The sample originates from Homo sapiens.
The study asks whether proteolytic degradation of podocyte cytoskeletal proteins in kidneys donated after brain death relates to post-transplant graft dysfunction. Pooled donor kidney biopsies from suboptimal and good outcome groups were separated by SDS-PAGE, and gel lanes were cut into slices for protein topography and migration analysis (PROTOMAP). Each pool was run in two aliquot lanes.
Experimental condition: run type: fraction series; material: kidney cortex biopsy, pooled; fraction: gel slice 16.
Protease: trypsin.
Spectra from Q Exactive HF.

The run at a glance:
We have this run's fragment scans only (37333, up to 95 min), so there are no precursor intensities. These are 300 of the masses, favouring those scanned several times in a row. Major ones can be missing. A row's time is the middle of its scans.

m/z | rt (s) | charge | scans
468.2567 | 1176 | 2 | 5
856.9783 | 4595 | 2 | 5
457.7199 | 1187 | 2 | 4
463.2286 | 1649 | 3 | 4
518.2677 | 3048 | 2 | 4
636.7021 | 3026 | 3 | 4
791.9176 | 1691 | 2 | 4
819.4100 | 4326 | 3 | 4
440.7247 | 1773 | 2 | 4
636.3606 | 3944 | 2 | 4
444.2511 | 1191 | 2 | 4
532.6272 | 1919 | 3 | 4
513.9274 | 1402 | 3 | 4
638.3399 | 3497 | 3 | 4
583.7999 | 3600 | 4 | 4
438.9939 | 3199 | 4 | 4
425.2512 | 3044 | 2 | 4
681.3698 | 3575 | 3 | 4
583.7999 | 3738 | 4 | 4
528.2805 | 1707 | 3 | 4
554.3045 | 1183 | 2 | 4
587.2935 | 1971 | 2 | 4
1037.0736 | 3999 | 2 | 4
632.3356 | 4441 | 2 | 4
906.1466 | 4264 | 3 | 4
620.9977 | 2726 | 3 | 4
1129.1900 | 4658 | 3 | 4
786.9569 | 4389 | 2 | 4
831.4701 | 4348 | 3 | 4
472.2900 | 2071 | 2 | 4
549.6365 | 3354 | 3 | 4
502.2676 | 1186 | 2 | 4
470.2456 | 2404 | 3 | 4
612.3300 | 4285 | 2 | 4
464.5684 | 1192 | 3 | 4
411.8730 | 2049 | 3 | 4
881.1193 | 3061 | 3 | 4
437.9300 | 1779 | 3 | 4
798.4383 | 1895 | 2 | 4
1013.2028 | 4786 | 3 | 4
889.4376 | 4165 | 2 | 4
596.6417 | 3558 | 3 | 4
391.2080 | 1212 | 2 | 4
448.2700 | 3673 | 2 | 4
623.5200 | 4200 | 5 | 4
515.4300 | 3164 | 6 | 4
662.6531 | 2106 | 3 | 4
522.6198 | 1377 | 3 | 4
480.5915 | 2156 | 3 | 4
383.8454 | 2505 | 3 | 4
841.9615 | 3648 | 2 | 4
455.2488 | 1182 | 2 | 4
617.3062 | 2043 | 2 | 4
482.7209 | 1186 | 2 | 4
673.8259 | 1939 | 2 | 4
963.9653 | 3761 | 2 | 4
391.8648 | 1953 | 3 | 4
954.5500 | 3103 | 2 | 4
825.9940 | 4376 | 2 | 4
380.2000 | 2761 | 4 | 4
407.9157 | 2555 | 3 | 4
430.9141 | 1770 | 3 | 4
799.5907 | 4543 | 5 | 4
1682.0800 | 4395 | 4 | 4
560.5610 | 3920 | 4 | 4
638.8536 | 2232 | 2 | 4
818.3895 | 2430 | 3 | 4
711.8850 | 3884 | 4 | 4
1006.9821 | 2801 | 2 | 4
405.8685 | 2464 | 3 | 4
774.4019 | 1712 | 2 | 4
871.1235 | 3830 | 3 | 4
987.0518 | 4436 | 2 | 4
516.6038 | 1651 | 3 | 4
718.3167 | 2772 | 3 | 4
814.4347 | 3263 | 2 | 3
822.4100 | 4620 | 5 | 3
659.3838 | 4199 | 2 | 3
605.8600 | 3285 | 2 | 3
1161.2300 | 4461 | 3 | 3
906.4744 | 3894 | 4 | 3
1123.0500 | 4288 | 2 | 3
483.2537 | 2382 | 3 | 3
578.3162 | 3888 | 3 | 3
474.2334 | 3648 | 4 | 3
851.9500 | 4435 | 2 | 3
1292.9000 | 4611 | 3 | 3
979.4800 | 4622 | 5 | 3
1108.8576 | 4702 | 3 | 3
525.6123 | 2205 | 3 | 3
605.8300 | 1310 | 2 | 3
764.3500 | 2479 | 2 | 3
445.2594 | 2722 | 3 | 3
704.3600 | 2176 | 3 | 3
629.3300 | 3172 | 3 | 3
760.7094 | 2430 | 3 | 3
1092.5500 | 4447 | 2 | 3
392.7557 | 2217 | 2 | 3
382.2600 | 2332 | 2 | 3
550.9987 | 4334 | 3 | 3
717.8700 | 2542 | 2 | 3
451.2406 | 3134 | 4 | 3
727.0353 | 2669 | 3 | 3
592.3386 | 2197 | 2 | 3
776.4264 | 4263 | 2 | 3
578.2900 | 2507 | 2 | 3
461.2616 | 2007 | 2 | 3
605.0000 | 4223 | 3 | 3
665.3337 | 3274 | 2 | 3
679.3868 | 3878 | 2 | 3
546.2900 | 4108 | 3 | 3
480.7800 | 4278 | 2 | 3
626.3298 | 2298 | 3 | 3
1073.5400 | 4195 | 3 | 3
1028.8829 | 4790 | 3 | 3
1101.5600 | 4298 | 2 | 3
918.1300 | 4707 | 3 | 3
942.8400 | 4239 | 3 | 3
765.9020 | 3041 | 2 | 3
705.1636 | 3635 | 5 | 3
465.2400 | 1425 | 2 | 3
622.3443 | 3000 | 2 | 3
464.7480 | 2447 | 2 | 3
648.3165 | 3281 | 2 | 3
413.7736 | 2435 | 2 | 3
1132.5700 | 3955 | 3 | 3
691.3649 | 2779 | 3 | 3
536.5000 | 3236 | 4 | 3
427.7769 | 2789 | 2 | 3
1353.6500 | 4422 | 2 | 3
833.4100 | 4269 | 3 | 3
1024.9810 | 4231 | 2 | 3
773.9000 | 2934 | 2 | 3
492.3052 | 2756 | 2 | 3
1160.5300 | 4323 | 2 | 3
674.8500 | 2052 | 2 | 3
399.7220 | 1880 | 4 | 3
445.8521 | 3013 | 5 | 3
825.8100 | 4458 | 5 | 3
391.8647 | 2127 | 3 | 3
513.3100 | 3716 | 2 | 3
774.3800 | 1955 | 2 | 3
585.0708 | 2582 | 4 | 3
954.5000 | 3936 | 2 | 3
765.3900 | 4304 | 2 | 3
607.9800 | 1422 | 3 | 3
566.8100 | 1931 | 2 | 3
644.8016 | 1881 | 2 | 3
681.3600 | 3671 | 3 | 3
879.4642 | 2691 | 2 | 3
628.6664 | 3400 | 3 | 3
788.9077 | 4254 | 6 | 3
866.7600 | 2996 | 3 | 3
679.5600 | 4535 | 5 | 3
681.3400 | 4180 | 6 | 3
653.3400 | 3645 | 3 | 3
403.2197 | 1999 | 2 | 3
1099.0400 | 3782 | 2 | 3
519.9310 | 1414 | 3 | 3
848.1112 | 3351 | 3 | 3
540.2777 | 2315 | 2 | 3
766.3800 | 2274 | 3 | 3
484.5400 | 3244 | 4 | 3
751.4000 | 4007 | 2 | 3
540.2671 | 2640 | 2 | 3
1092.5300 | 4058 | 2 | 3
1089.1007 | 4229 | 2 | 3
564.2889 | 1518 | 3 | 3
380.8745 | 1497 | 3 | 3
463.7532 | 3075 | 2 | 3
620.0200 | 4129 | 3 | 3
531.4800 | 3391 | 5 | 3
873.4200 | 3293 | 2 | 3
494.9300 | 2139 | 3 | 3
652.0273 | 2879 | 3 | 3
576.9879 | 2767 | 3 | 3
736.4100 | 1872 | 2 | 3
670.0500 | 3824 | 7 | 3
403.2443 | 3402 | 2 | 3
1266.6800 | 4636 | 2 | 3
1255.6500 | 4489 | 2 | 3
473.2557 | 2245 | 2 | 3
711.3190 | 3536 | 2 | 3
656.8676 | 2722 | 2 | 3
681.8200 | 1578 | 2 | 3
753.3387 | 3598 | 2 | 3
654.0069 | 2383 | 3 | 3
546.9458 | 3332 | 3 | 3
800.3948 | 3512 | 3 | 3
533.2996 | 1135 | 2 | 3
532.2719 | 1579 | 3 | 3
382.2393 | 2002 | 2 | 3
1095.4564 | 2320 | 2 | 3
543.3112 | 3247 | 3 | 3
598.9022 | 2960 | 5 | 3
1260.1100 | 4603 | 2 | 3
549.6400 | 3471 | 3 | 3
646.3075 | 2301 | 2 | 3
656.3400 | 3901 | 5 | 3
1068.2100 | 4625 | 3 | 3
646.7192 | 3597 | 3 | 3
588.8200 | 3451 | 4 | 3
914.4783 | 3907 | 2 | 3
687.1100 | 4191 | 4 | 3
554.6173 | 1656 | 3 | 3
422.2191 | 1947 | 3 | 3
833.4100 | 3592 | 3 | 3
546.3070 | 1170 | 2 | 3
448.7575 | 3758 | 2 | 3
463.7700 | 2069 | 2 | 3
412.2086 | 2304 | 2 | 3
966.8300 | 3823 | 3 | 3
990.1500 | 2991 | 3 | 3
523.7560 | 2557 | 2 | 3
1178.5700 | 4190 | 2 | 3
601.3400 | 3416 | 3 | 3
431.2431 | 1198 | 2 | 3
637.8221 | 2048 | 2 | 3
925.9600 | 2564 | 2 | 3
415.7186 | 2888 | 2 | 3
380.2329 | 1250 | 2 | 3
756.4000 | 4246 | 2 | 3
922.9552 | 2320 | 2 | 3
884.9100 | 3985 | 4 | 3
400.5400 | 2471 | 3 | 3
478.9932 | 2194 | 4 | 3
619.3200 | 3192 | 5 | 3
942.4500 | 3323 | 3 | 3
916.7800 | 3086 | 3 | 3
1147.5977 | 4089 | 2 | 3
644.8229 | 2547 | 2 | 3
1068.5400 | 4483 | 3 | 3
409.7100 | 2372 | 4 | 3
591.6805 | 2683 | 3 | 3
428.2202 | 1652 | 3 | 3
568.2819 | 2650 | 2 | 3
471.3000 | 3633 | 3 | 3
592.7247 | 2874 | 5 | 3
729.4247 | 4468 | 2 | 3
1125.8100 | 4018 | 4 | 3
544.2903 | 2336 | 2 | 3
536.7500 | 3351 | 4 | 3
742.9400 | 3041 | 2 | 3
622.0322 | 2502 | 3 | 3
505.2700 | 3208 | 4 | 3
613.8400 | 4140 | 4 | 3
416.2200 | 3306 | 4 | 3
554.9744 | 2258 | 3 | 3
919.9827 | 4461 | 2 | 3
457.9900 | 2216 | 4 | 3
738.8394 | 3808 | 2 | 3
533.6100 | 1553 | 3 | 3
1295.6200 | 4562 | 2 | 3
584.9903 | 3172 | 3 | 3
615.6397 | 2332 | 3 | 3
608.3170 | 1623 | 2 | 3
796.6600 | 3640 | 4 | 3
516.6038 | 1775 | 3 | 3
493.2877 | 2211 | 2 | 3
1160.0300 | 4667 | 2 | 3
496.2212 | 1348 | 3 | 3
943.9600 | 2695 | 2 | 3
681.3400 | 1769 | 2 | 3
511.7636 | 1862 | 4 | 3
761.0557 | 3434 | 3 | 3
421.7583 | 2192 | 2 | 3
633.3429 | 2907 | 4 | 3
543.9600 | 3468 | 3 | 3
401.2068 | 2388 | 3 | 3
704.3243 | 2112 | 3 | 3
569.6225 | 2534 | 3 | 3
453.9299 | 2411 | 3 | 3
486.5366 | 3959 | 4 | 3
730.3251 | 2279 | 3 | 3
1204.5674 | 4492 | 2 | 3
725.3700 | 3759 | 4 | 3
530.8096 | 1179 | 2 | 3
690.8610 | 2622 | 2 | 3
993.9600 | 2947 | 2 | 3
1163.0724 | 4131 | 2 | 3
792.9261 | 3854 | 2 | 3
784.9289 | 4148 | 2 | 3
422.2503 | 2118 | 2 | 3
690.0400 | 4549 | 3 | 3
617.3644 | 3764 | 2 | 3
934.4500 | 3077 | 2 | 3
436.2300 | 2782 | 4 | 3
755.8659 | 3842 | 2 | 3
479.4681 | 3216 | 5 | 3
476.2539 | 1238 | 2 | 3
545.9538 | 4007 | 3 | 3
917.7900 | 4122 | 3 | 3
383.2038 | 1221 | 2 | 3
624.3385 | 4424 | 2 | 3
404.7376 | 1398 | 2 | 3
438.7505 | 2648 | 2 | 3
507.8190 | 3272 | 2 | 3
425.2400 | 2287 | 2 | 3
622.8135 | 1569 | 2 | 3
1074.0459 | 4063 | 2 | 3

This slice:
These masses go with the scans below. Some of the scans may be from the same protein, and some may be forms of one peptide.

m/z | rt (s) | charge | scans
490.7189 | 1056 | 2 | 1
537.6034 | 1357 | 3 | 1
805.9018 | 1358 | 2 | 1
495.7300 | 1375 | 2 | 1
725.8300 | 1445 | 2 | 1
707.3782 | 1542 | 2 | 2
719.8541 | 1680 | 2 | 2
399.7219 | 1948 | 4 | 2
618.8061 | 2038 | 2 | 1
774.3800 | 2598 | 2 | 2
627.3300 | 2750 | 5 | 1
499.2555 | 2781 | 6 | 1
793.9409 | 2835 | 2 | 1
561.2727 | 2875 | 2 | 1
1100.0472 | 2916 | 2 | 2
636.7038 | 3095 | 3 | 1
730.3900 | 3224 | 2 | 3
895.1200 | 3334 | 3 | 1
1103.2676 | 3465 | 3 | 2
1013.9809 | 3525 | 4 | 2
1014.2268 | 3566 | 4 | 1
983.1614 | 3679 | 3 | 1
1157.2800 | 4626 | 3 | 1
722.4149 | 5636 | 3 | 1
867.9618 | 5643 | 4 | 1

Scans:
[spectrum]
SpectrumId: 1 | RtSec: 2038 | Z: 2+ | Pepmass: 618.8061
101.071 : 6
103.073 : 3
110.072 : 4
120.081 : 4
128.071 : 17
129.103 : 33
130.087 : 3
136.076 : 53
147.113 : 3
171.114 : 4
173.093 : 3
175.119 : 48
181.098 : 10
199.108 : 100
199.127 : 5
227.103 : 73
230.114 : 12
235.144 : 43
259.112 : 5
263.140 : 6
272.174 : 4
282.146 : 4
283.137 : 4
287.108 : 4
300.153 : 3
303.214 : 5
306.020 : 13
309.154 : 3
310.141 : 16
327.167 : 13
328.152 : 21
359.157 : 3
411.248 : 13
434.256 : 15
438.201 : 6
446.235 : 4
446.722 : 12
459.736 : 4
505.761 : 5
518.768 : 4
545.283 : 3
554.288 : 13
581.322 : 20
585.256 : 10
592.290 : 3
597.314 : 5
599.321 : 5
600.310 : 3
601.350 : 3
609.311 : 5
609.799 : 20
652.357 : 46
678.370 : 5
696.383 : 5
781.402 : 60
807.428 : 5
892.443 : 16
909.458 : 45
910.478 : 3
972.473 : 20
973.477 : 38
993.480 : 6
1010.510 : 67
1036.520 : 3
Assignment: [Delta:H(2)C(2)]-EATQEAFMKR (confidence 50%)
Source protein: Fructose-bisphosphate aldolase B (ALDOB, P05062), if the peptide is right
Labelled peaks:
mz,ion
175.119,y1
303.214,y2
434.256,y3
581.322,y4
652.357,y5
781.402,y6
909.458,y7
1010.510,y8
505.761,y8^2+
227.103,b2
328.152,b3
585.256,b5
892.443,y7-NH3
446.235,y7-H2O^2+
446.722,y7-NH3^2+
993.480,y8-NH3
310.141,b3-H2O
438.201,b4-H2O
128.071,a1
199.108,a2
300.153,a3
609.799,parent-H2O^2+
173.093,internal-AT
230.114,internal-TQ
359.157,internal-TQE
101.071,imm. Q
120.081,imm. F

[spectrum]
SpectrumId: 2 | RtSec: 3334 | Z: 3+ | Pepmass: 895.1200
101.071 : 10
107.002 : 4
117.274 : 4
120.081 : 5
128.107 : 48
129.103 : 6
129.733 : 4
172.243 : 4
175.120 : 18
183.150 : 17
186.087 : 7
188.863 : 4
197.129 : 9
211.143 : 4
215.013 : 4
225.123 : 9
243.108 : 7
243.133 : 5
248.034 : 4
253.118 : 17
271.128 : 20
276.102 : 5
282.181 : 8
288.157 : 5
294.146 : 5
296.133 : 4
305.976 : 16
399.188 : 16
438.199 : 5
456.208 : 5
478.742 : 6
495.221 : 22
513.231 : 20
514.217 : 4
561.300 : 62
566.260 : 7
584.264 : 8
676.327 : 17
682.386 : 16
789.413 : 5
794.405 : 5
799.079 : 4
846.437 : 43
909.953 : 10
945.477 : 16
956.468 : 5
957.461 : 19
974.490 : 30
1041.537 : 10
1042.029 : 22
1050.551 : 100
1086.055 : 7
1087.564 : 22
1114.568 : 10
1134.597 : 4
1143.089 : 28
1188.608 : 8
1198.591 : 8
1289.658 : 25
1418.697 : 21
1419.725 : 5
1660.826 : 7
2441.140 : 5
Assignment: [Acetyl]-LDQGGAPLAGTNKETTIQGLDGLSER (confidence 85%)
Source protein: Fructose-bisphosphate aldolase B (ALDOB, P05062)
Labelled peaks:
mz,ion
175.120,y1
561.300,y5
676.327,y6
789.413,y7
846.437,y8
974.490,y9
1087.564,y10
1188.608,y11
1289.658,y12
1418.697,y13
1660.826,y15
909.953,y17^2+
945.477,y18^2+
1050.551,y20^2+
1086.055,y21^2+
1114.568,y22^2+
1143.089,y23^2+
271.128,b2
399.188,b3
456.208,b4
513.231,b5
584.264,b6
794.405,b8
956.468,y9-H2O
957.461,y9-NH3
478.742,y9-H2O^2+
1041.537,y20-H2O^2+
1042.029,y20-NH3^2+
1134.597,y23-NH3^2+
1198.591,y24-NH3^2+
253.118,b2-H2O
438.199,b4-H2O
495.221,b5-H2O
566.260,b6-H2O
128.107,a1
243.133,a2
183.150,internal-PL-CO
186.087,internal-QG
211.143,internal-PL
243.108,internal-QGG
282.181,internal-APL
101.071,imm. Q

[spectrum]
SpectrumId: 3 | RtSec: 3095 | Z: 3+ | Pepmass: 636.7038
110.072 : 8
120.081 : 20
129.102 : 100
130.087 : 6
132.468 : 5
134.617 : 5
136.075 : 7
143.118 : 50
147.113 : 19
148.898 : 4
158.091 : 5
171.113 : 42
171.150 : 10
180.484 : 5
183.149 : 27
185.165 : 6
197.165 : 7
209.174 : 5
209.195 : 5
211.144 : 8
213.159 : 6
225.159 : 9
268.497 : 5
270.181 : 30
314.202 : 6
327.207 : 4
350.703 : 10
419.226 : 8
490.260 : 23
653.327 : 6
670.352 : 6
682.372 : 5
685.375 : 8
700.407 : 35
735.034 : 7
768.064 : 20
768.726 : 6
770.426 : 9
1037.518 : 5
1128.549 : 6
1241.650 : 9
Assignment: GIVVGIKLDQGGAPLAGTNK (confidence 99%)
Source protein: Fructose-bisphosphate aldolase B (ALDOB, P05062)
Labelled peaks:
mz,ion
147.113,y1
419.226,y4
490.260,y5
700.407,y7
350.703,y7^2+
1241.650,y13
685.375,y14^2+
770.426,y16^2+
171.113,b2
270.181,b3
129.102,y1-H2O
130.087,y1-NH3
143.118,a2
183.149,internal-PL-CO
185.165,internal-IV-CO
211.144,internal-PL
213.159,internal-IV

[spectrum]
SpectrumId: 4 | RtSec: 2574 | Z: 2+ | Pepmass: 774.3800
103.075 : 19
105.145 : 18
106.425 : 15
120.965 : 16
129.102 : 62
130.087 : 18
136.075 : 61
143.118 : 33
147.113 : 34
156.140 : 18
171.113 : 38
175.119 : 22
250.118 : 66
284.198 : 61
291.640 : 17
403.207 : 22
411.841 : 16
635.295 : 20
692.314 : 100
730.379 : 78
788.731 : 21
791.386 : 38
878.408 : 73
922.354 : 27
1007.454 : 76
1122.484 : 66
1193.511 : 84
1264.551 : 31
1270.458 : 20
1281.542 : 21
Assignment: GILAADESVGTM[Carbamidomethyl]GNR (confidence 50%)
Source protein: Fructose-bisphosphate aldolase B (ALDOB, P05062), if the peptide is right
Labelled peaks:
mz,ion
175.119,y1
635.295,y5
692.314,y6
791.386,y7
878.408,y8
1007.454,y9
1122.484,y10
1193.511,y11
1264.551,y12
171.113,b2
284.198,b3
143.118,a2

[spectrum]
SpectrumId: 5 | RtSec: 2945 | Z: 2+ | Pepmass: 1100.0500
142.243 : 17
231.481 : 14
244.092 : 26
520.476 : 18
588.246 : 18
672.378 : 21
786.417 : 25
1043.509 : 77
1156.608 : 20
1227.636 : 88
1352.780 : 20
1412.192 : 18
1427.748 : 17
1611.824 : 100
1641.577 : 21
Assignment: unidentified

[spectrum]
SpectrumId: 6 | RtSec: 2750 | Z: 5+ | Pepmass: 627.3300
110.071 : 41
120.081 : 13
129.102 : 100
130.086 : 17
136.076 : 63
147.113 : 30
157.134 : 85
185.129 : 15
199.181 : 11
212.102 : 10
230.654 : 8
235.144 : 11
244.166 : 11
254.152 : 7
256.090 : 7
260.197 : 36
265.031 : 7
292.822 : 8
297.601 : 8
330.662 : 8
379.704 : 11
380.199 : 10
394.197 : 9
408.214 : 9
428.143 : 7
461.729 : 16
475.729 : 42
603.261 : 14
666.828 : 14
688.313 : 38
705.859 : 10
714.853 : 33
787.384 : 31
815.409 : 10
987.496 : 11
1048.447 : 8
Assignment: ALNDHHVYLEGTLLKPNMVTAGHAC[Carbamidomethyl]TK[Methyl]K (confidence 35%)
Source protein: Fructose-bisphosphate aldolase B (ALDOB, P05062), if the peptide is right
Labelled peaks:
mz,ion
147.113,y1
379.704,y6^2+
815.409,y7
408.214,y7^2+
987.496,y9
714.853,y13^2+
185.129,b2
688.313,b6
787.384,b7
394.197,b7^2+
475.729,b8^2+
129.102,y1-H2O
130.086,y1-NH3
705.859,y13-H2O^2+
666.828,b12-H2O^2+
157.134,a2
212.102,internal-PN
244.166,internal-TK[Methyl]
110.071,imm. H
136.076,imm. Y

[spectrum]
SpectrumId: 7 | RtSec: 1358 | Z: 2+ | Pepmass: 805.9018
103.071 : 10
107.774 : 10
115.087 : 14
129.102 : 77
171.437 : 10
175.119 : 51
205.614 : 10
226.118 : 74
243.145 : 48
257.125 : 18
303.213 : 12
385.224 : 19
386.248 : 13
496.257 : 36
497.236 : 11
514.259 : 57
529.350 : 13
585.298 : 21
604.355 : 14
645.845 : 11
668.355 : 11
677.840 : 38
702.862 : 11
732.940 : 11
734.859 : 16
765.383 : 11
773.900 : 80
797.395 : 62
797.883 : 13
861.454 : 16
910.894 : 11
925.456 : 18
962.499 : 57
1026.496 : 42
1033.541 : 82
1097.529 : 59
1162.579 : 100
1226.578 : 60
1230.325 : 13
Assignment: AANKEATQEAFM[Oxidation]KR (confidence 99%)
Source protein: Fructose-bisphosphate aldolase B (ALDOB, P05062)
Labelled peaks:
mz,ion
175.119,y1
303.213,y2
668.355,y5
797.395,y6
925.456,y7
1026.496,y8
1097.529,y9
1226.578,y10
677.840,y11^2+
734.859,y12^2+
257.125,b3
385.224,b4
514.259,b5
585.298,b6
386.248,y3-CH4SO
604.355,y5-CH4SO
861.454,y7-CH4SO
962.499,y8-CH4SO
1033.541,y9-CH4SO
1162.579,y10-CH4SO
645.845,y11-CH4SO^2+
702.862,y12-CH4SO^2+
496.257,b5-H2O
497.236,b5-NH3
115.087,a2
773.900,parent-CH4SO^2+
243.145,internal-NK

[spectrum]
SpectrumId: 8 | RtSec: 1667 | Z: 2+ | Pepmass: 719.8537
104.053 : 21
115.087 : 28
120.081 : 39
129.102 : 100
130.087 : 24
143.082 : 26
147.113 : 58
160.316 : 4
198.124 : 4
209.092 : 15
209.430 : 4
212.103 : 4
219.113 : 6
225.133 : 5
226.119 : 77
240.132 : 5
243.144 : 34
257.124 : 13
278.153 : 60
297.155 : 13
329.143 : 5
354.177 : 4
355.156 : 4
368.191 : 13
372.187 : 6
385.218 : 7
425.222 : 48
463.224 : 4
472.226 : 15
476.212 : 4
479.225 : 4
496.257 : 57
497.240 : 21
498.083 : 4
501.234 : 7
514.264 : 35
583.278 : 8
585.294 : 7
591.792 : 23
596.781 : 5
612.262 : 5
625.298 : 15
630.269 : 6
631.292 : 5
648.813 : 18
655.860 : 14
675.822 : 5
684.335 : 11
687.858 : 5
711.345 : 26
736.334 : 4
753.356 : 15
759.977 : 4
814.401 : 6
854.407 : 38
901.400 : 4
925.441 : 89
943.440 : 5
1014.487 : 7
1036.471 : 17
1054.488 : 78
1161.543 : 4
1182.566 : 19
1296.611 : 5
Relative to scan 7, the neutral mass is about 172.10 Da lighter. The peaks in common include that scan's b3, b4, b5 and b6. Shifted by that mass: that scan's y5 to 496.257 (y4 here), y6 to 625.298 (y5 here), y7 to 753.356 (y6 here), y8 to 854.407 (y7 here), y9 to 925.441 (y8 here).
Assignment: AANKEATQEAFMK (confidence 99%)
Source protein: Fructose-bisphosphate aldolase B (ALDOB, P05062)
Labelled peaks:
mz,ion
147.113,y1
278.153,y2
425.222,y3
496.257,y4
625.298,y5
753.356,y6
854.407,y7
925.441,y8
463.224,y8^2+
1054.488,y9
1182.566,y10
591.792,y10^2+
1296.611,y11
648.813,y11^2+
684.335,y12^2+
143.082,b2
257.124,b3
385.218,b4
514.264,b5
585.294,b6
814.401,b8
943.440,b9
472.226,b9^2+
1014.487,b10
1161.543,b11
129.102,y1-H2O
130.087,y1-NH3
479.225,y4-NH3
736.334,y6-NH3
1036.471,y9-H2O
583.278,y10-NH3^2+
675.822,y12-NH3^2+
368.191,b4-NH3
497.240,b5-NH3
115.087,a2
711.345,parent-NH3^2+
219.113,internal-AF
243.144,internal-NK
329.143,internal-QEA
354.177,internal-NKE-H2O
372.187,internal-NKE
476.212,internal-QEAF
104.053,imm. M
120.081,imm. F

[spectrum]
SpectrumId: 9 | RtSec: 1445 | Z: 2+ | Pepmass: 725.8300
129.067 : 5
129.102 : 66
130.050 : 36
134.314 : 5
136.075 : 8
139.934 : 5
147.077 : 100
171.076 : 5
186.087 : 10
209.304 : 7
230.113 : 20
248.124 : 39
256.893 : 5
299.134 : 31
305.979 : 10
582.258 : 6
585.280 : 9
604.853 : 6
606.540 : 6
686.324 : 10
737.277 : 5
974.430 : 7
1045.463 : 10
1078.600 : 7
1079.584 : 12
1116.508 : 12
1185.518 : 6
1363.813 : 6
Assignment: GQYVHTGSSGAASTQ (confidence 99%)
Source protein: Fructose-bisphosphate aldolase B (ALDOB, P05062)
Labelled peaks:
mz,ion
147.077,y1
248.124,y2
186.087,b2
585.280,b5
686.324,b6
974.430,b10
1045.463,b11
1116.508,b12
129.067,y1-H2O
130.050,y1-NH3
230.113,y2-H2O
1185.518,b13-H2O
136.075,imm. Y

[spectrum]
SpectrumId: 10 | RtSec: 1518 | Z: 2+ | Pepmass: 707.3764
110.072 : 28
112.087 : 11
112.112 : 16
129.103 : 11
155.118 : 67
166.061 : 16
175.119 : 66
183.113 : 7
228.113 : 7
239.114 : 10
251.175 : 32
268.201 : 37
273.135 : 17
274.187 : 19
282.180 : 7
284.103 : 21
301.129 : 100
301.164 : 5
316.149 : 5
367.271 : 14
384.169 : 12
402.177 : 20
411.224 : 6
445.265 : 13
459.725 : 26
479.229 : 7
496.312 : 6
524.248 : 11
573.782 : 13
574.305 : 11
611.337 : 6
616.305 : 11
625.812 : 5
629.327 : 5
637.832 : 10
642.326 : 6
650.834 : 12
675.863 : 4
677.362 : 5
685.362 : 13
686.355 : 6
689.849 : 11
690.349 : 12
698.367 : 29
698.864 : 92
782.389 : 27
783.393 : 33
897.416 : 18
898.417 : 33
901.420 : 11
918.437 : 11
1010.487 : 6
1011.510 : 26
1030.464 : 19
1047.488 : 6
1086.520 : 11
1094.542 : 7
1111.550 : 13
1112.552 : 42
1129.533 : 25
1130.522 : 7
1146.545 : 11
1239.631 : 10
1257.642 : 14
Assignment: [Delta:H(2)C(2)]-IKVENTEENRR (confidence 80%)
Source protein: Fructose-bisphosphate aldolase B (ALDOB, P05062), if the peptide is right
Labelled peaks:
mz,ion
175.119,y1
445.265,y3
574.305,y4
918.437,y7
459.725,y7^2+
1047.488,y8
524.248,y8^2+
1146.545,y9
573.782,y9^2+
637.832,y10^2+
268.201,b2
367.271,b3
496.312,b4
1239.631,b10
901.420,y7-NH3
1030.464,y8-NH3
1129.533,y9-NH3
1257.642,y10-NH3
251.175,b2-NH3
112.112,a1
698.367,parent-H2O^2+
698.864,parent-NH3^2+
112.087,imm. R-NH3

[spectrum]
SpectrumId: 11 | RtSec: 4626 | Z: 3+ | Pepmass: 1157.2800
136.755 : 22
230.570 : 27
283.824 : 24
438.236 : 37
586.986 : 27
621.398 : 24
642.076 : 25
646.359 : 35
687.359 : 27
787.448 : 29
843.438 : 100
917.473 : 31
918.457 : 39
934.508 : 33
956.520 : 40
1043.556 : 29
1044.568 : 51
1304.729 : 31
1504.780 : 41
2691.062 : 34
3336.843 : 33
Assignment: QFREILFSVDSSINQSIGGVILFHETLYQK with an M+1 precursor (confidence 55%)
Source protein: Fructose-bisphosphate aldolase B (ALDOB, P05062), if the peptide is right
Labelled peaks:
mz,ion
438.236,y3
918.457,y7
646.359,y10^2+
787.448,b6
934.508,b7
1504.780,b13-H2O

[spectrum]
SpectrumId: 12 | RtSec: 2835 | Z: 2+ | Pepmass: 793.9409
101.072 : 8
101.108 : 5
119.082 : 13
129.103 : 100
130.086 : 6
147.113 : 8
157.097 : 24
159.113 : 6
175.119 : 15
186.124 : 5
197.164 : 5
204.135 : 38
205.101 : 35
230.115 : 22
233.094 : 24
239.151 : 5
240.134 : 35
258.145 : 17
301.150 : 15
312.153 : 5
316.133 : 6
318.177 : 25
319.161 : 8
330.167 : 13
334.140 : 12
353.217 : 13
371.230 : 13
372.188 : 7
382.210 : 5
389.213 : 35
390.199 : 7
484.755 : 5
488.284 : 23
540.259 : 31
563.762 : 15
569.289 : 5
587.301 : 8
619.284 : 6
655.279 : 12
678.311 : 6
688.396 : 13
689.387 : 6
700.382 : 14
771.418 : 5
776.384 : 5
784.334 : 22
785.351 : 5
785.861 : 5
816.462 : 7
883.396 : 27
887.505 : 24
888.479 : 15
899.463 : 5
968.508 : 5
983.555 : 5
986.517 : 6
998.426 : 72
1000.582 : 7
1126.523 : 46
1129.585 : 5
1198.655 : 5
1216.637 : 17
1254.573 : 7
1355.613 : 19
Assignment: KELSEIAQSIVANGK (confidence 99%)
Source protein: Fructose-bisphosphate aldolase B (ALDOB, P05062)
Labelled peaks:
mz,ion
147.113,y1
204.135,y2
318.177,y3
389.213,y4
488.284,y5
688.396,y7
816.462,y8
887.505,y9
1000.582,y10
1216.637,y12
258.145,b2
371.230,b3
587.301,b5
700.382,b6
771.418,b7
986.517,b9
1198.655,b11
129.103,y1-H2O
130.086,y1-NH3
186.124,y2-H2O
301.150,y3-NH3
372.188,y4-NH3
983.555,y10-NH3
240.134,b2-H2O
353.217,b3-H2O
569.289,b5-H2O
968.508,b9-H2O
484.755,b9-H2O^2+
101.108,a1
312.153,internal-ELS-H2O
330.167,internal-ELS
101.072,imm. Q
Apparently also in the isolation window: TMTQKDVEDMFSR [z=2] - y1 175.119, b2 233.094, y4 540.259, y6 784.334, y7 883.396, y8 998.426, y9 1126.523, y10 1254.573

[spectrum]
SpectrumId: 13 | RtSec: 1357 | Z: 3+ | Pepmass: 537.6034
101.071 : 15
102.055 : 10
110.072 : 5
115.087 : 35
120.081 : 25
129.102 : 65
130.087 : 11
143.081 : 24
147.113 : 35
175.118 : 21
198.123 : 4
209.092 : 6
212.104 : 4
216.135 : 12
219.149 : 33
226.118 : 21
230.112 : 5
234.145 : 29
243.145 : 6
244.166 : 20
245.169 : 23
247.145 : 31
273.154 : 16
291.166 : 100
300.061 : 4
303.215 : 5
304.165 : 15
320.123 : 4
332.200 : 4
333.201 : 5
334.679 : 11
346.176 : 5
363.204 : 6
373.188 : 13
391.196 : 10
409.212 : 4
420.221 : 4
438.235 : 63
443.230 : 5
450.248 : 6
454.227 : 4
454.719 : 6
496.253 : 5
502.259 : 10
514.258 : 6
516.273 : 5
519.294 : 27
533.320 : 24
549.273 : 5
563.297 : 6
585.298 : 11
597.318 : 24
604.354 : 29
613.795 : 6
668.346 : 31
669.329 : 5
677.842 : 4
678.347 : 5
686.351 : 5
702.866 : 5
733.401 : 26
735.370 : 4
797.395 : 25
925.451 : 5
The same neutral mass as scan 7, in a different charge state and at about the same time. Shared peaks include that scan's b5, b6, y1, y2, y5, y6, y7 and y11^2+.
Assignment: AANKEATQEAFM[Oxidation]KR (confidence 99%)
Source protein: Fructose-bisphosphate aldolase B (ALDOB, P05062)
Labelled peaks:
mz,ion
175.118,y1
303.215,y2
450.248,y3
597.318,y4
668.346,y5
334.679,y5^2+
797.395,y6
925.451,y7
549.273,y9^2+
613.795,y10^2+
677.842,y11^2+
143.081,b2
514.258,b5
585.298,b6
686.351,b7
533.320,y4-CH4SO
604.354,y5-CH4SO
733.401,y6-CH4SO
454.227,y7-H2O^2+
454.719,y7-NH3^2+
496.253,b5-H2O
669.329,b7-NH3
115.087,a2
516.273,parent-CH4SO^3+
101.071,imm. Q
102.055,imm. E
120.081,imm. F
678.347,y11^2+ 13C

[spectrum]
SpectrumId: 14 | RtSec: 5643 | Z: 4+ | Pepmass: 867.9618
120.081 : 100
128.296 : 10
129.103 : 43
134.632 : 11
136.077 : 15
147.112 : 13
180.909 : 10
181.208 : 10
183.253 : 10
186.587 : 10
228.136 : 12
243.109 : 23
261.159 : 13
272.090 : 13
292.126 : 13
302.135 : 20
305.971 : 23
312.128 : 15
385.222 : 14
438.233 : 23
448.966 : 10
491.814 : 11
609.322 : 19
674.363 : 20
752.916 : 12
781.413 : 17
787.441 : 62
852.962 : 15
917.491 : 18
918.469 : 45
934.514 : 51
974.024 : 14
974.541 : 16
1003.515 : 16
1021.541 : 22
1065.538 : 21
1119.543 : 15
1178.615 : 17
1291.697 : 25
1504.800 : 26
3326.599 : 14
Assignment: QFREILFSVDSSINQSIGGVILFHETLYQK (confidence 90%)
Source protein: Fructose-bisphosphate aldolase B (ALDOB, P05062)
Labelled peaks:
mz,ion
147.112,y1
438.233,y3
781.413,y6
918.469,y7
1065.538,y8
1178.615,y9
1291.697,y10
1504.800,y13
752.916,y13^2+
852.962,y15^2+
974.024,y17^2+
674.363,b5
787.441,b6
934.514,b7
1021.541,b8
129.103,y1-H2O
385.222,b6-H2O^2+
917.491,b7-NH3
609.322,b10-H2O^2+
228.136,internal-IN
243.109,internal-NQ
261.159,internal-LF
292.126,internal-YQ
302.135,internal-SVD
120.081,imm. F
136.077,imm. Y

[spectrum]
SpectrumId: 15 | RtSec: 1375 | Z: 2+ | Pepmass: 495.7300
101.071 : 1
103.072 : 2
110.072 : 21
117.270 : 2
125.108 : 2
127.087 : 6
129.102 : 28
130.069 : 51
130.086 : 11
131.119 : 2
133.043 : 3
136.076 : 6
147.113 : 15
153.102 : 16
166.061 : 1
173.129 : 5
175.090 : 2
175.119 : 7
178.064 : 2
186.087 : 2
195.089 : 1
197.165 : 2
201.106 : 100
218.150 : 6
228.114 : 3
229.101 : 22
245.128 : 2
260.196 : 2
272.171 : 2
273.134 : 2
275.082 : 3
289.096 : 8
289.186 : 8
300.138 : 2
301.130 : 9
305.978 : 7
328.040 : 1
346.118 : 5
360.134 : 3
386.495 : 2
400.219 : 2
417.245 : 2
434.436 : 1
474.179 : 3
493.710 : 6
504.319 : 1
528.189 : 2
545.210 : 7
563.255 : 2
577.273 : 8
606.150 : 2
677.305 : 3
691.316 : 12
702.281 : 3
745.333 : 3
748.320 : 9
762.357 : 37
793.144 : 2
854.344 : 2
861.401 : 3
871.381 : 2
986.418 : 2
Assignment: [Delta:H(2)C(2)]-AMANC[Carbamidomethyl]QAAK (confidence 80%)
Source protein: Fructose-bisphosphate aldolase B (ALDOB, P05062), if the peptide is right
Labelled peaks:
mz,ion
147.113,y1
218.150,y2
289.186,y3
417.245,y4
577.273,y5
691.316,y6
762.357,y7
229.101,b2
300.138,b3
129.102,y1-H2O
130.086,y1-NH3
400.219,y4-NH3
745.333,y7-NH3
201.106,a2
186.087,internal-AN
275.082,internal-NC[Carbamidomethyl]
289.096,internal-C[Carbamidomethyl]Q
346.118,internal-ANC[Carbamidomethyl]
360.134,internal-C[Carbamidomethyl]QA
474.179,internal-ANC[Carbamidomethyl]Q
101.071,imm. Q
133.043,imm. C(cam)

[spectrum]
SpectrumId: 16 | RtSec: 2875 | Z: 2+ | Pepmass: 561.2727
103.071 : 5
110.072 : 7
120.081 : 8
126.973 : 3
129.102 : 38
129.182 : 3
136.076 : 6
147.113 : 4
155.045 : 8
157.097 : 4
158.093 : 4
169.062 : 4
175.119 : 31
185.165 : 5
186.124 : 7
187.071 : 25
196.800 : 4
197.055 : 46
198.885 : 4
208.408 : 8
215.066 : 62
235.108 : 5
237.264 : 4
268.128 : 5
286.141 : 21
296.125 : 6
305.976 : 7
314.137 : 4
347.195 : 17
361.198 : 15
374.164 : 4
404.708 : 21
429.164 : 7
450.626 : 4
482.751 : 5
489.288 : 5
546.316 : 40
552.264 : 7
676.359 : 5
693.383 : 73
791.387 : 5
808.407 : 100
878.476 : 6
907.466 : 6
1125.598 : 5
Assignment: [Acetyl]-DGVDFGKWR (confidence 85%)
Source protein: Fructose-bisphosphate aldolase B (ALDOB, P05062)
Labelled peaks:
mz,ion
175.119,y1
361.198,y2
489.288,y3
546.316,y4
693.383,y5
347.195,y5^2+
808.407,y6
404.708,y6^2+
907.466,y7
482.751,y8^2+
215.066,b2
314.137,b3
429.164,b4
158.093,y1-NH3
676.359,y5-NH3
791.387,y6-NH3
197.055,b2-H2O
296.125,b3-H2O
187.071,a2
286.141,a3
552.264,parent-H2O^2+
129.102,internal-GV-CO
157.097,internal-GV
186.124,internal-GK
120.081,imm. F

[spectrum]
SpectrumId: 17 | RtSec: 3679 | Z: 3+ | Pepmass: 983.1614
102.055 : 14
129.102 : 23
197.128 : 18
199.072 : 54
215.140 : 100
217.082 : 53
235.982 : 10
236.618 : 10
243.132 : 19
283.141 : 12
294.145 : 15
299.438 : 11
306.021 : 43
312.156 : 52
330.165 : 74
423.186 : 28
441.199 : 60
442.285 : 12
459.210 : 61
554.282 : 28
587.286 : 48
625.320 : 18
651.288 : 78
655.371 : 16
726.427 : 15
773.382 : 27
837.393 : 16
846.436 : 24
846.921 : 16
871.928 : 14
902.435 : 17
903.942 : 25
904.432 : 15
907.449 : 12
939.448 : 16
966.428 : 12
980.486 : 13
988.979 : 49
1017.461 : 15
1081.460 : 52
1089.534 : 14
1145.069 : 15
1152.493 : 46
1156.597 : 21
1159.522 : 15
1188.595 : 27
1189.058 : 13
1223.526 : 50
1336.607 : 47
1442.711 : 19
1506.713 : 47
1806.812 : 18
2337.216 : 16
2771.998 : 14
Assignment: ELSEIAQSIVAN[Deamidated]GKGILAADESVGTM[Oxidation]GNR (confidence 95%)
Source protein: Fructose-bisphosphate aldolase B (ALDOB, P05062)
Labelled peaks:
mz,ion
651.288,y6
837.393,y8
966.428,y9
1081.460,y10
1152.493,y11
1223.526,y12
1336.607,y13
1506.713,y15
846.436,y17^2+
903.942,y18^2+
939.448,y19^2+
988.979,y20^2+
1188.595,y24^2+
243.132,b2
330.165,b3
459.210,b4
587.286,y6-CH4SO
902.435,y9-CH4SO
1017.461,y10-CH4SO
1442.711,y15-CH4SO
907.449,y19-CH4SO^2+
980.486,y20-NH3^2+
1156.597,y24-CH4SO^2+
312.156,b3-H2O
441.199,b4-H2O
554.282,b5-H2O
625.320,b6-H2O
2337.216,b24-NH3
102.055,a1
215.140,a2
199.072,internal-SE-H2O
217.082,internal-SE

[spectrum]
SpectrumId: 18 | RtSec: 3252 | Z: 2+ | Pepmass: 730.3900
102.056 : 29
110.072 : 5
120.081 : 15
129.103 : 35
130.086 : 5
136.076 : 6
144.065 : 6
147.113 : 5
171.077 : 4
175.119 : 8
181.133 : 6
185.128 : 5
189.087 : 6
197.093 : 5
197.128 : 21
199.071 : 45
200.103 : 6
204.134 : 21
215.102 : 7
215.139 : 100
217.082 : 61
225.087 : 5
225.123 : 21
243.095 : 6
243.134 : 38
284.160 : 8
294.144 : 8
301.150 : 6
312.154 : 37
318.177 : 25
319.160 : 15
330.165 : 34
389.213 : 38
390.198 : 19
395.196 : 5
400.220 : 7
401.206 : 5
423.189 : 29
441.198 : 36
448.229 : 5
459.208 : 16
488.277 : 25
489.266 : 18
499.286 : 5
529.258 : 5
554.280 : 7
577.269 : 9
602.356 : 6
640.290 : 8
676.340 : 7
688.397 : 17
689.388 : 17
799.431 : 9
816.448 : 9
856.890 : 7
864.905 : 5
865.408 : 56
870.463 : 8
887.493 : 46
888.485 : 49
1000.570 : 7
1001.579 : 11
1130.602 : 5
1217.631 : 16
Compared with scan 17, the neutral mass is about 1487.70 Da lighter. Recurring here: that scan's b2, b3 and b4.
Assignment: ELSEIAQSIVAN[Deamidated]GK (confidence 55%); alternatively ELSEIAQ[Deamidated]SIVANGK (confidence 10%)
Positional isomers that this scan does not fully resolve.
Source protein: Fructose-bisphosphate aldolase B (ALDOB, P05062), if the peptide is right
Labelled peaks, taking the likeliest candidate:
mz,ion
147.113,y1
204.134,y2
319.160,y3
390.198,y4
489.266,y5
602.356,y6
689.388,y7
888.485,y9
1130.602,y11
1217.631,y12
243.134,b2
330.165,b3
459.208,b4
129.103,y1-H2O
130.086,y1-NH3
301.150,y3-H2O
799.431,y8-H2O
400.220,y8-H2O^2+
870.463,y9-H2O
225.123,b2-H2O
312.154,b3-H2O
441.198,b4-H2O
554.280,b5-H2O
102.056,a1
215.139,a2
185.128,internal-IA
189.087,internal-SE-CO
199.071,internal-SE-H2O
200.103,internal-AQ
217.082,internal-SE

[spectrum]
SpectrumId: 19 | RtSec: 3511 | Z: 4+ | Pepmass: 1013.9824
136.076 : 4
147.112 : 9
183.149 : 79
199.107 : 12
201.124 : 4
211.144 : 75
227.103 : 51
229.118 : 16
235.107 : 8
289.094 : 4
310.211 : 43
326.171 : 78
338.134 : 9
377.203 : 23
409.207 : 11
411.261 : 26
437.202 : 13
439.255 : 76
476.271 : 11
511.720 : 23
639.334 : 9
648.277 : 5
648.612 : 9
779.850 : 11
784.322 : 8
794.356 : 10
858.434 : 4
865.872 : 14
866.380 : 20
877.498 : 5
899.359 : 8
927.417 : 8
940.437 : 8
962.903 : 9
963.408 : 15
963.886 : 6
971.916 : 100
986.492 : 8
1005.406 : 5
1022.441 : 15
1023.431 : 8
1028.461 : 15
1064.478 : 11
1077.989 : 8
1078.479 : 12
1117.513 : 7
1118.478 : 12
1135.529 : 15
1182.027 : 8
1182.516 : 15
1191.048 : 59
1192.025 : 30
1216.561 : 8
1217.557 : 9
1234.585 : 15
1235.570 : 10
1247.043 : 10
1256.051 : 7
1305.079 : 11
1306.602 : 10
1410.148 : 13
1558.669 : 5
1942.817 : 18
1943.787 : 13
Assignment: YASIC[Carbamidomethyl]QQNGLVPIVEPEVIPDGDHDLEHC[Carbamidomethyl]QYVTEK (confidence 99%)
Source protein: Fructose-bisphosphate aldolase B (ALDOB, P05062)
Labelled peaks:
mz,ion
147.112,y1
377.203,y3
476.271,y4
639.334,y5
927.417,y7
1064.478,y8
1306.602,y10
1558.669,y12
779.850,y12^2+
865.872,y14^2+
1942.817,y16
971.916,y16^2+
648.277,y16^3+
1028.461,y17^2+
1077.989,y18^2+
1191.048,y20^2+
794.356,y20^3+
1305.079,y22^2+
1410.148,y24^2+
940.437,y24^3+
235.107,b2
1022.441,b9
1135.529,b10
1234.585,b11
962.903,y16-H2O^2+
963.408,y16-NH3^2+
1182.027,y20-H2O^2+
1182.516,y20-NH3^2+
1247.043,y21-NH3^2+
1005.406,b9-NH3
1117.513,b10-H2O
1118.478,b10-NH3
1216.561,b11-H2O
1217.557,b11-NH3
183.149,internal-PI-CO
199.107,internal-EP-CO
201.124,internal-SI
211.144,internal-PI
227.103,internal-EP
229.118,internal-VE
289.094,internal-C[Carbamidomethyl]Q
310.211,internal-LVP
326.171,internal-VEP
439.255,internal-PIVE
136.076,imm. Y
648.612,y16^3+ 13C
866.380,y14^2+ 13C

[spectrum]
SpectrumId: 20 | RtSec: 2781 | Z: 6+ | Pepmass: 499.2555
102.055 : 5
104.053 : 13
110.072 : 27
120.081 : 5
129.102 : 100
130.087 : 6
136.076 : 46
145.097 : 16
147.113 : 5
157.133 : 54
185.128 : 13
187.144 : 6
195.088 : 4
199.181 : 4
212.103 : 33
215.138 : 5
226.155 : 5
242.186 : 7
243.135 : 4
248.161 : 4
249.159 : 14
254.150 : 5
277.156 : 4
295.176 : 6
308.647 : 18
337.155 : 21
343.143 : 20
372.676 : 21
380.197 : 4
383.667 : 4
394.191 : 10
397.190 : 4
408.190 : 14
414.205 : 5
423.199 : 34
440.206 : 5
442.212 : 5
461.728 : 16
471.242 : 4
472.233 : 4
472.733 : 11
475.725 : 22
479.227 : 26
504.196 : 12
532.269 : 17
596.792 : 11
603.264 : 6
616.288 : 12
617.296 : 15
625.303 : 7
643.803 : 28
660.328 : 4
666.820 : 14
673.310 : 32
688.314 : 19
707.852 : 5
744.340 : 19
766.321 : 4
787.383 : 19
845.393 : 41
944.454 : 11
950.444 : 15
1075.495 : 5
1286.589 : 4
Assignment: ALNDHHVYLEGTLLKPNMVTAGHAC[Carbamidomethyl]TK (confidence 99%)
Source protein: Fructose-bisphosphate aldolase B (ALDOB, P05062)
Labelled peaks:
mz,ion
147.113,y1
248.161,y2
408.190,y3
479.227,y4
616.288,y5
308.647,y5^2+
673.310,y6
337.155,y6^2+
744.340,y7
372.676,y7^2+
845.393,y8
423.199,y8^2+
944.454,y9
472.733,y9^2+
1075.495,y10
397.190,y11^3+
1286.589,y12
643.803,y12^2+
707.852,y13^2+
472.233,y13^3+
185.128,b2
414.205,b4
688.314,b6
787.383,b7
394.191,b7^2+
950.444,b8
475.725,b8^2+
532.269,b9^2+
596.792,b10^2+
625.303,b11^2+
129.102,y1-H2O
130.087,y1-NH3
666.820,b12-H2O^2+
157.133,a2
187.144,internal-TL-CO
195.088,internal-GH
212.103,internal-PN
215.138,internal-TL
226.155,internal-KP
242.186,internal-LK
243.135,internal-LE
249.159,internal-YL-CO
277.156,internal-YL
343.143,internal-PNM
442.212,internal-PNMV
504.196,internal-NDHH
102.055,imm. E
104.053,imm. M
110.072,imm. H
136.076,imm. Y

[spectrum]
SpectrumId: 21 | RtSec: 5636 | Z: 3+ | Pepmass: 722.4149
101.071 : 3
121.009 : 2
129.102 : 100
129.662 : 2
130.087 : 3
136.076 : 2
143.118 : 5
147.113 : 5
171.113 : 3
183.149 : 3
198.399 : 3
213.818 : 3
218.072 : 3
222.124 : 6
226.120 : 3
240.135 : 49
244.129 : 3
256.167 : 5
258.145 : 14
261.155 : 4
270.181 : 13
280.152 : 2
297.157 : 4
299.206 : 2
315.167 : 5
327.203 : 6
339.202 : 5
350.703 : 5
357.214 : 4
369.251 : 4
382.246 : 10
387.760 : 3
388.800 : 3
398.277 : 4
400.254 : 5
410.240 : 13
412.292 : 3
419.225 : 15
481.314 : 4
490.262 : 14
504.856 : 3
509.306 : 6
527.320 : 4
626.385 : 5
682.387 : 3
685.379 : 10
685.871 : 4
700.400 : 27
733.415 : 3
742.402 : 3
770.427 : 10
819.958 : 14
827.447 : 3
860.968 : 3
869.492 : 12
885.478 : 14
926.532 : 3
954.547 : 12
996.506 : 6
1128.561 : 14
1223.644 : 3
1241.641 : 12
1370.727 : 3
Compared with scan 3, this peptide measures about 257.13 Da heavier. Shared peaks include that scan's y1, y4, y5, y7, y7^2+, y13, y14^2+ and y16^2+. Moved by the same mass: that scan's b3 to 527.320 (b5 here).
Assignment: EKGIVVGIKLDQGGAPLAGTNK (confidence 99%)
Source protein: Fructose-bisphosphate aldolase B (ALDOB, P05062)
Labelled peaks:
mz,ion
147.113,y1
261.155,y2
419.225,y4
490.262,y5
700.400,y7
350.703,y7^2+
885.478,y10
1128.561,y12
1241.641,y13
685.379,y14^2+
770.427,y16^2+
819.958,y17^2+
869.492,y18^2+
954.547,y20^2+
258.145,b2
315.167,b3
527.320,b5
626.385,b6
733.415,b15^2+
129.102,y1-H2O
130.087,y1-NH3
244.129,y2-NH3
682.387,y7-H2O
996.506,y11-NH3
1223.644,y13-H2O
240.135,b2-H2O
297.157,b3-H2O
410.240,b4-H2O
509.306,b5-H2O
143.118,internal-GI-CO
171.113,internal-GI
226.120,internal-GAP
256.167,internal-VVG
270.181,internal-GIV
299.206,internal-KGI
339.202,internal-GAPL
357.214,internal-KLD
369.251,internal-GIVV
398.277,internal-KGIV
412.292,internal-GIKL
101.071,imm. Q

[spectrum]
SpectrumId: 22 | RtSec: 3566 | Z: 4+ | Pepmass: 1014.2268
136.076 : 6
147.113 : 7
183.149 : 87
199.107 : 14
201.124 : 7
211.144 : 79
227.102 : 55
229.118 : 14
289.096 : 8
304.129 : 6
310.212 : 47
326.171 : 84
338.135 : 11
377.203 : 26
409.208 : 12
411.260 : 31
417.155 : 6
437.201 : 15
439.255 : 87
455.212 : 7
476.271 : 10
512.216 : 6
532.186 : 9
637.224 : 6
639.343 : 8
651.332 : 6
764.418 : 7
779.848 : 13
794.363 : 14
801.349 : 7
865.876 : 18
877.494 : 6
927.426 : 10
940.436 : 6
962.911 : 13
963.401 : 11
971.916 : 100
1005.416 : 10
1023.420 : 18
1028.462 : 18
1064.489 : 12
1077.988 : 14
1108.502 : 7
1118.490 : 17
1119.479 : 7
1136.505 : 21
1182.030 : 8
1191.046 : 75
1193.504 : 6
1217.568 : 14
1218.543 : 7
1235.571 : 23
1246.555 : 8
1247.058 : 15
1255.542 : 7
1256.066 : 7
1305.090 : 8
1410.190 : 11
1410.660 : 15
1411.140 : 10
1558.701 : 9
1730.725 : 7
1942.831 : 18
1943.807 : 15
Relative to scan 19, this peptide measures about 0.98 Da heavier. The peaks in common include scan 19's y16, y16^2+, y17^2+, y18^2+, y20^2+, y20^3+, y22^2+ and y24^3+. Shifted by that mass: scan 19's b9 to 1023.420, b10 to 1136.505, b11 to 1235.571.
Assignment: YASIC[Carbamidomethyl]QQN[Deamidated]GLVPIVEPEVIPDGDHDLEHC[Carbamidomethyl]QYVTEK (confidence 80%); alternatively YASIC[Carbamidomethyl]Q[Deamidated]QNGLVPIVEPEVIPDGDHDLEHC[Carbamidomethyl]QYVTEK (confidence 5%); alternatively YASIC[Carbamidomethyl]QQ[Deamidated]NGLVPIVEPEVIPDGDHDLEHC[Carbamidomethyl]QYVTEK (confidence 5%)
Positional isomers that this scan does not fully resolve.
Source protein: Fructose-bisphosphate aldolase B (ALDOB, P05062)
Labelled peaks, taking the likeliest candidate:
mz,ion
147.113,y1
377.203,y3
476.271,y4
639.343,y5
927.426,y7
1064.489,y8
1193.504,y9
1558.701,y12
779.848,y12^2+
1730.725,y14
865.876,y14^2+
1942.831,y16
971.916,y16^2+
1028.462,y17^2+
1077.988,y18^2+
1191.046,y20^2+
794.363,y20^3+
1255.542,y21^2+
1305.090,y22^2+
1410.190,y24^2+
940.436,y24^3+
1023.420,b9
1136.505,b10
1235.571,b11
455.212,y7-H2O^2+
962.911,y16-H2O^2+
963.401,y16-NH3^2+
1182.030,y20-H2O^2+
1246.555,y21-H2O^2+
1247.058,y21-NH3^2+
304.129,b3-H2O
1005.416,b9-H2O
1118.490,b10-H2O
1119.479,b10-NH3
1217.568,b11-H2O
1218.543,b11-NH3
1108.502,a10
183.149,internal-PI-CO
199.107,internal-EP-CO
201.124,internal-SI
211.144,internal-PI
227.102,internal-EP
229.118,internal-VE
289.096,internal-C[Carbamidomethyl]Q
310.212,internal-LVP
326.171,internal-VEP
417.155,internal-C[Carbamidomethyl]QQ
439.255,internal-PIVE
532.186,internal-C[Carbamidomethyl]QQN[Deamidated]
637.224,internal-PDGDHD
651.332,internal-PEVIPD
136.076,imm. Y

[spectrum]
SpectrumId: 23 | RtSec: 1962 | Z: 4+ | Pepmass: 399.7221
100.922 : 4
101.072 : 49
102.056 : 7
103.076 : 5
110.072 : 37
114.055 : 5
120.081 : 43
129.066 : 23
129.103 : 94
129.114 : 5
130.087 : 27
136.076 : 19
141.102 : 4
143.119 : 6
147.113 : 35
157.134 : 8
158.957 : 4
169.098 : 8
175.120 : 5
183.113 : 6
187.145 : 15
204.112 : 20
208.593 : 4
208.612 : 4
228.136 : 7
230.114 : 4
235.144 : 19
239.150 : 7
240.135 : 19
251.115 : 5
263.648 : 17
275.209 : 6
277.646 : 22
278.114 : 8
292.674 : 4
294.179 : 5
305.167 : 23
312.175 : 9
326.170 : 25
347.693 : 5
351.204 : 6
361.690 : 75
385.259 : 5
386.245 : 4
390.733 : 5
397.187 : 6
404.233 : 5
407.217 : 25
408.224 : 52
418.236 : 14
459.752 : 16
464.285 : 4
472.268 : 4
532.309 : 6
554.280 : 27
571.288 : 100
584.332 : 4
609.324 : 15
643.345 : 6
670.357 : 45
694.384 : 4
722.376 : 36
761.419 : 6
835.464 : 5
Assignment: [Acetyl]-AHRFPALTQEQKK (confidence 99%)
Source protein: Fructose-bisphosphate aldolase B (ALDOB, P05062)
Labelled peaks:
mz,ion
147.113,y1
275.209,y2
532.309,y4
761.419,y6
114.055,b1
251.115,b2
407.217,b3
204.112,b3^2+
554.280,b4
277.646,b4^2+
326.170,b5^2+
722.376,b6
361.690,b6^2+
835.464,b7
418.236,b7^2+
129.103,y1-H2O
130.087,y1-NH3
385.259,y3-H2O
386.245,y3-NH3
643.345,y5-NH3
459.752,b8-H2O^2+
694.384,a6
141.102,internal-PA-CO
169.098,internal-PA
230.114,internal-TQ
472.268,internal-RFPA
101.072,imm. Q
102.056,imm. E
110.072,imm. H
120.081,imm. F
129.114,imm. R

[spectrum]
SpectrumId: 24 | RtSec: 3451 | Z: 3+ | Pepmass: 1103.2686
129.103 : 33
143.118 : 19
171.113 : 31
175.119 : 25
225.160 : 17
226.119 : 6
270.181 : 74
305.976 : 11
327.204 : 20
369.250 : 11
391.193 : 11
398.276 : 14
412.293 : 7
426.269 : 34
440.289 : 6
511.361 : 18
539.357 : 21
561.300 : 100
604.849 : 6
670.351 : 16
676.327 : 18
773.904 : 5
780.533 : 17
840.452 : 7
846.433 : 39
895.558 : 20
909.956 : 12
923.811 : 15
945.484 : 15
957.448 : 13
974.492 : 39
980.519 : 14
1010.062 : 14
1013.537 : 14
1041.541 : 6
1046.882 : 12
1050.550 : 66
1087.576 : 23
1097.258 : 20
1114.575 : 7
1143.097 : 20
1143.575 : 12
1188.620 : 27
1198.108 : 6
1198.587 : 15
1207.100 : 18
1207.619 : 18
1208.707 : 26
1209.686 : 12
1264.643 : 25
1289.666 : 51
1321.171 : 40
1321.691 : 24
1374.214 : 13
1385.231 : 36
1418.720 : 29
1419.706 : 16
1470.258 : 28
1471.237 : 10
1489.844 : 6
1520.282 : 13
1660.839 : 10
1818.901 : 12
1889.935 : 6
Relative to scan 3, this peptide measures about 1399.69 Da heavier. Recurring here: that scan's b2 and b3. Moved by the same mass, divided by the ion's charge: scan 3's y4 to 1818.901 (y17 here), y5 to 1889.935 (y18 here), y7^2+ to 1050.550 (y20^2+ here), y14^2+ to 1385.231 (y27^2+ here), y16^2+ to 1470.258 (y29^2+ here).
Assignment: GIVVGIKLDQGGAPLAGTNKETTIQGLDGLSER (confidence 99%)
Source protein: Fructose-bisphosphate aldolase B (ALDOB, P05062)
Labelled peaks:
mz,ion
175.119,y1
391.193,y3
561.300,y5
676.327,y6
846.433,y8
974.492,y9
1087.576,y10
1188.620,y11
1289.666,y12
1418.720,y13
773.904,y14^2+
1660.839,y15
1818.901,y17
909.956,y17^2+
1889.935,y18
945.484,y18^2+
1050.550,y20^2+
1114.575,y22^2+
1143.097,y23^2+
1207.100,y24^2+
1264.643,y25^2+
1321.171,y26^2+
1385.231,y27^2+
1470.258,y29^2+
1013.537,y30^3+
171.113,b2
270.181,b3
369.250,b4
426.269,b5
539.357,b6
780.533,b8
895.558,b9
1208.707,b13
604.849,b13^2+
1010.062,b21^2+
957.448,y9-NH3
1041.541,y20-H2O^2+
1198.108,y24-H2O^2+
1198.587,y24-NH3^2+
143.118,a2
398.276,a5
511.361,a6
1097.258,parent-H2O^3+
226.119,internal-GAP
412.293,internal-GIKL

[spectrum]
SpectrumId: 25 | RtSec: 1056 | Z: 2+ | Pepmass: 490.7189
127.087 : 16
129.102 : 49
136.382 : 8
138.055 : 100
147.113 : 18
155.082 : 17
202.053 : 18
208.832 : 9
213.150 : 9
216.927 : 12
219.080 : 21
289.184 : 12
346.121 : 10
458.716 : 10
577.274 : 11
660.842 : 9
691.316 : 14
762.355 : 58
Assignment: AM[Oxidation]ANC[Carbamidomethyl]QAAK (confidence 99%)
Source protein: Fructose-bisphosphate aldolase B (ALDOB, P05062)
Labelled peaks:
mz,ion
147.113,y1
289.184,y3
577.274,y5
691.316,y6
762.355,y7
219.080,b2
129.102,y1-H2O
155.082,b2-CH4SO
458.716,parent-CH4SO^2+

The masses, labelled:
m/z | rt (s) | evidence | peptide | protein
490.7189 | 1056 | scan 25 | AM[Oxidation]ANC[Carbamidomethyl]QAAK | ALDOB
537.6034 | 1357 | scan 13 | AANKEATQEAFM[Oxidation]KR | ALDOB
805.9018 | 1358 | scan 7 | AANKEATQEAFM[Oxidation]KR | ALDOB
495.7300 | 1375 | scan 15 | [Delta:H(2)C(2)]-AMANC[Carbamidomethyl]QAAK (uncertain) | ALDOB, if the peptide is right
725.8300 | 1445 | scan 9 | GQYVHTGSSGAASTQ | ALDOB
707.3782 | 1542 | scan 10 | [Delta:H(2)C(2)]-IKVENTEENRR (uncertain) | ALDOB, if the peptide is right
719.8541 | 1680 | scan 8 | AANKEATQEAFMK | ALDOB
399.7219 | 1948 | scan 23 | [Acetyl]-AHRFPALTQEQKK | ALDOB
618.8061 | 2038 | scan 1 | [Delta:H(2)C(2)]-EATQEAFMKR (uncertain) | ALDOB, if the peptide is right
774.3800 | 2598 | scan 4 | GILAADESVGTM[Carbamidomethyl]GNR (uncertain) | ALDOB, if the peptide is right
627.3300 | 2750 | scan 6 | ALNDHHVYLEGTLLKPNMVTAGHAC[Carbamidomethyl]TK[Methyl]K (only a guess) | ALDOB, if the peptide is right
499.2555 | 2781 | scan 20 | ALNDHHVYLEGTLLKPNMVTAGHAC[Carbamidomethyl]TK | ALDOB
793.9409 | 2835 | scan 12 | KELSEIAQSIVANGK | ALDOB
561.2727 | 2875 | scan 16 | [Acetyl]-DGVDFGKWR | ALDOB
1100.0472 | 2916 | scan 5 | unlabelled | -
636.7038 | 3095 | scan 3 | GIVVGIKLDQGGAPLAGTNK | ALDOB
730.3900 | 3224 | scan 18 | ELSEIAQSIVAN[Deamidated]GK (uncertain) | ALDOB, if the peptide is right
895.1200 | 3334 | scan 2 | [Acetyl]-LDQGGAPLAGTNKETTIQGLDGLSER | ALDOB
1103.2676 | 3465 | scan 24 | GIVVGIKLDQGGAPLAGTNKETTIQGLDGLSER | ALDOB
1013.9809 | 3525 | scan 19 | YASIC[Carbamidomethyl]QQNGLVPIVEPEVIPDGDHDLEHC[Carbamidomethyl]QYVTEK | ALDOB
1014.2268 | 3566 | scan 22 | YASIC[Carbamidomethyl]QQN[Deamidated]GLVPIVEPEVIPDGDHDLEHC[Carbamidomethyl]QYVTEK (site uncertain) | ALDOB
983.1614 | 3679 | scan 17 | ELSEIAQSIVAN[Deamidated]GKGILAADESVGTM[Oxidation]GNR | ALDOB
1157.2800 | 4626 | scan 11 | QFREILFSVDSSINQSIGGVILFHETLYQK with an M+1 precursor (uncertain) | ALDOB, if the peptide is right
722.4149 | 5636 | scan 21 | EKGIVVGIKLDQGGAPLAGTNK | ALDOB
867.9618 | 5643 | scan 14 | QFREILFSVDSSINQSIGGVILFHETLYQK | ALDOB

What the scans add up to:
- Scans 2, 3, 7, 8, 9, 12, 13, 14, 16, 17, 19, 20, 21, 22, 23, 24 and 25: 15 peptides of Fructose-bisphosphate aldolase B (ALDOB, P05062). These scans cover residues 2-43, 58-87, 100-134, 141-149, 174-208, 216-242 and 318-355 of its 364 residues. Scans 1, 4, 6, 10, 11, 15 and 18 may belong here too.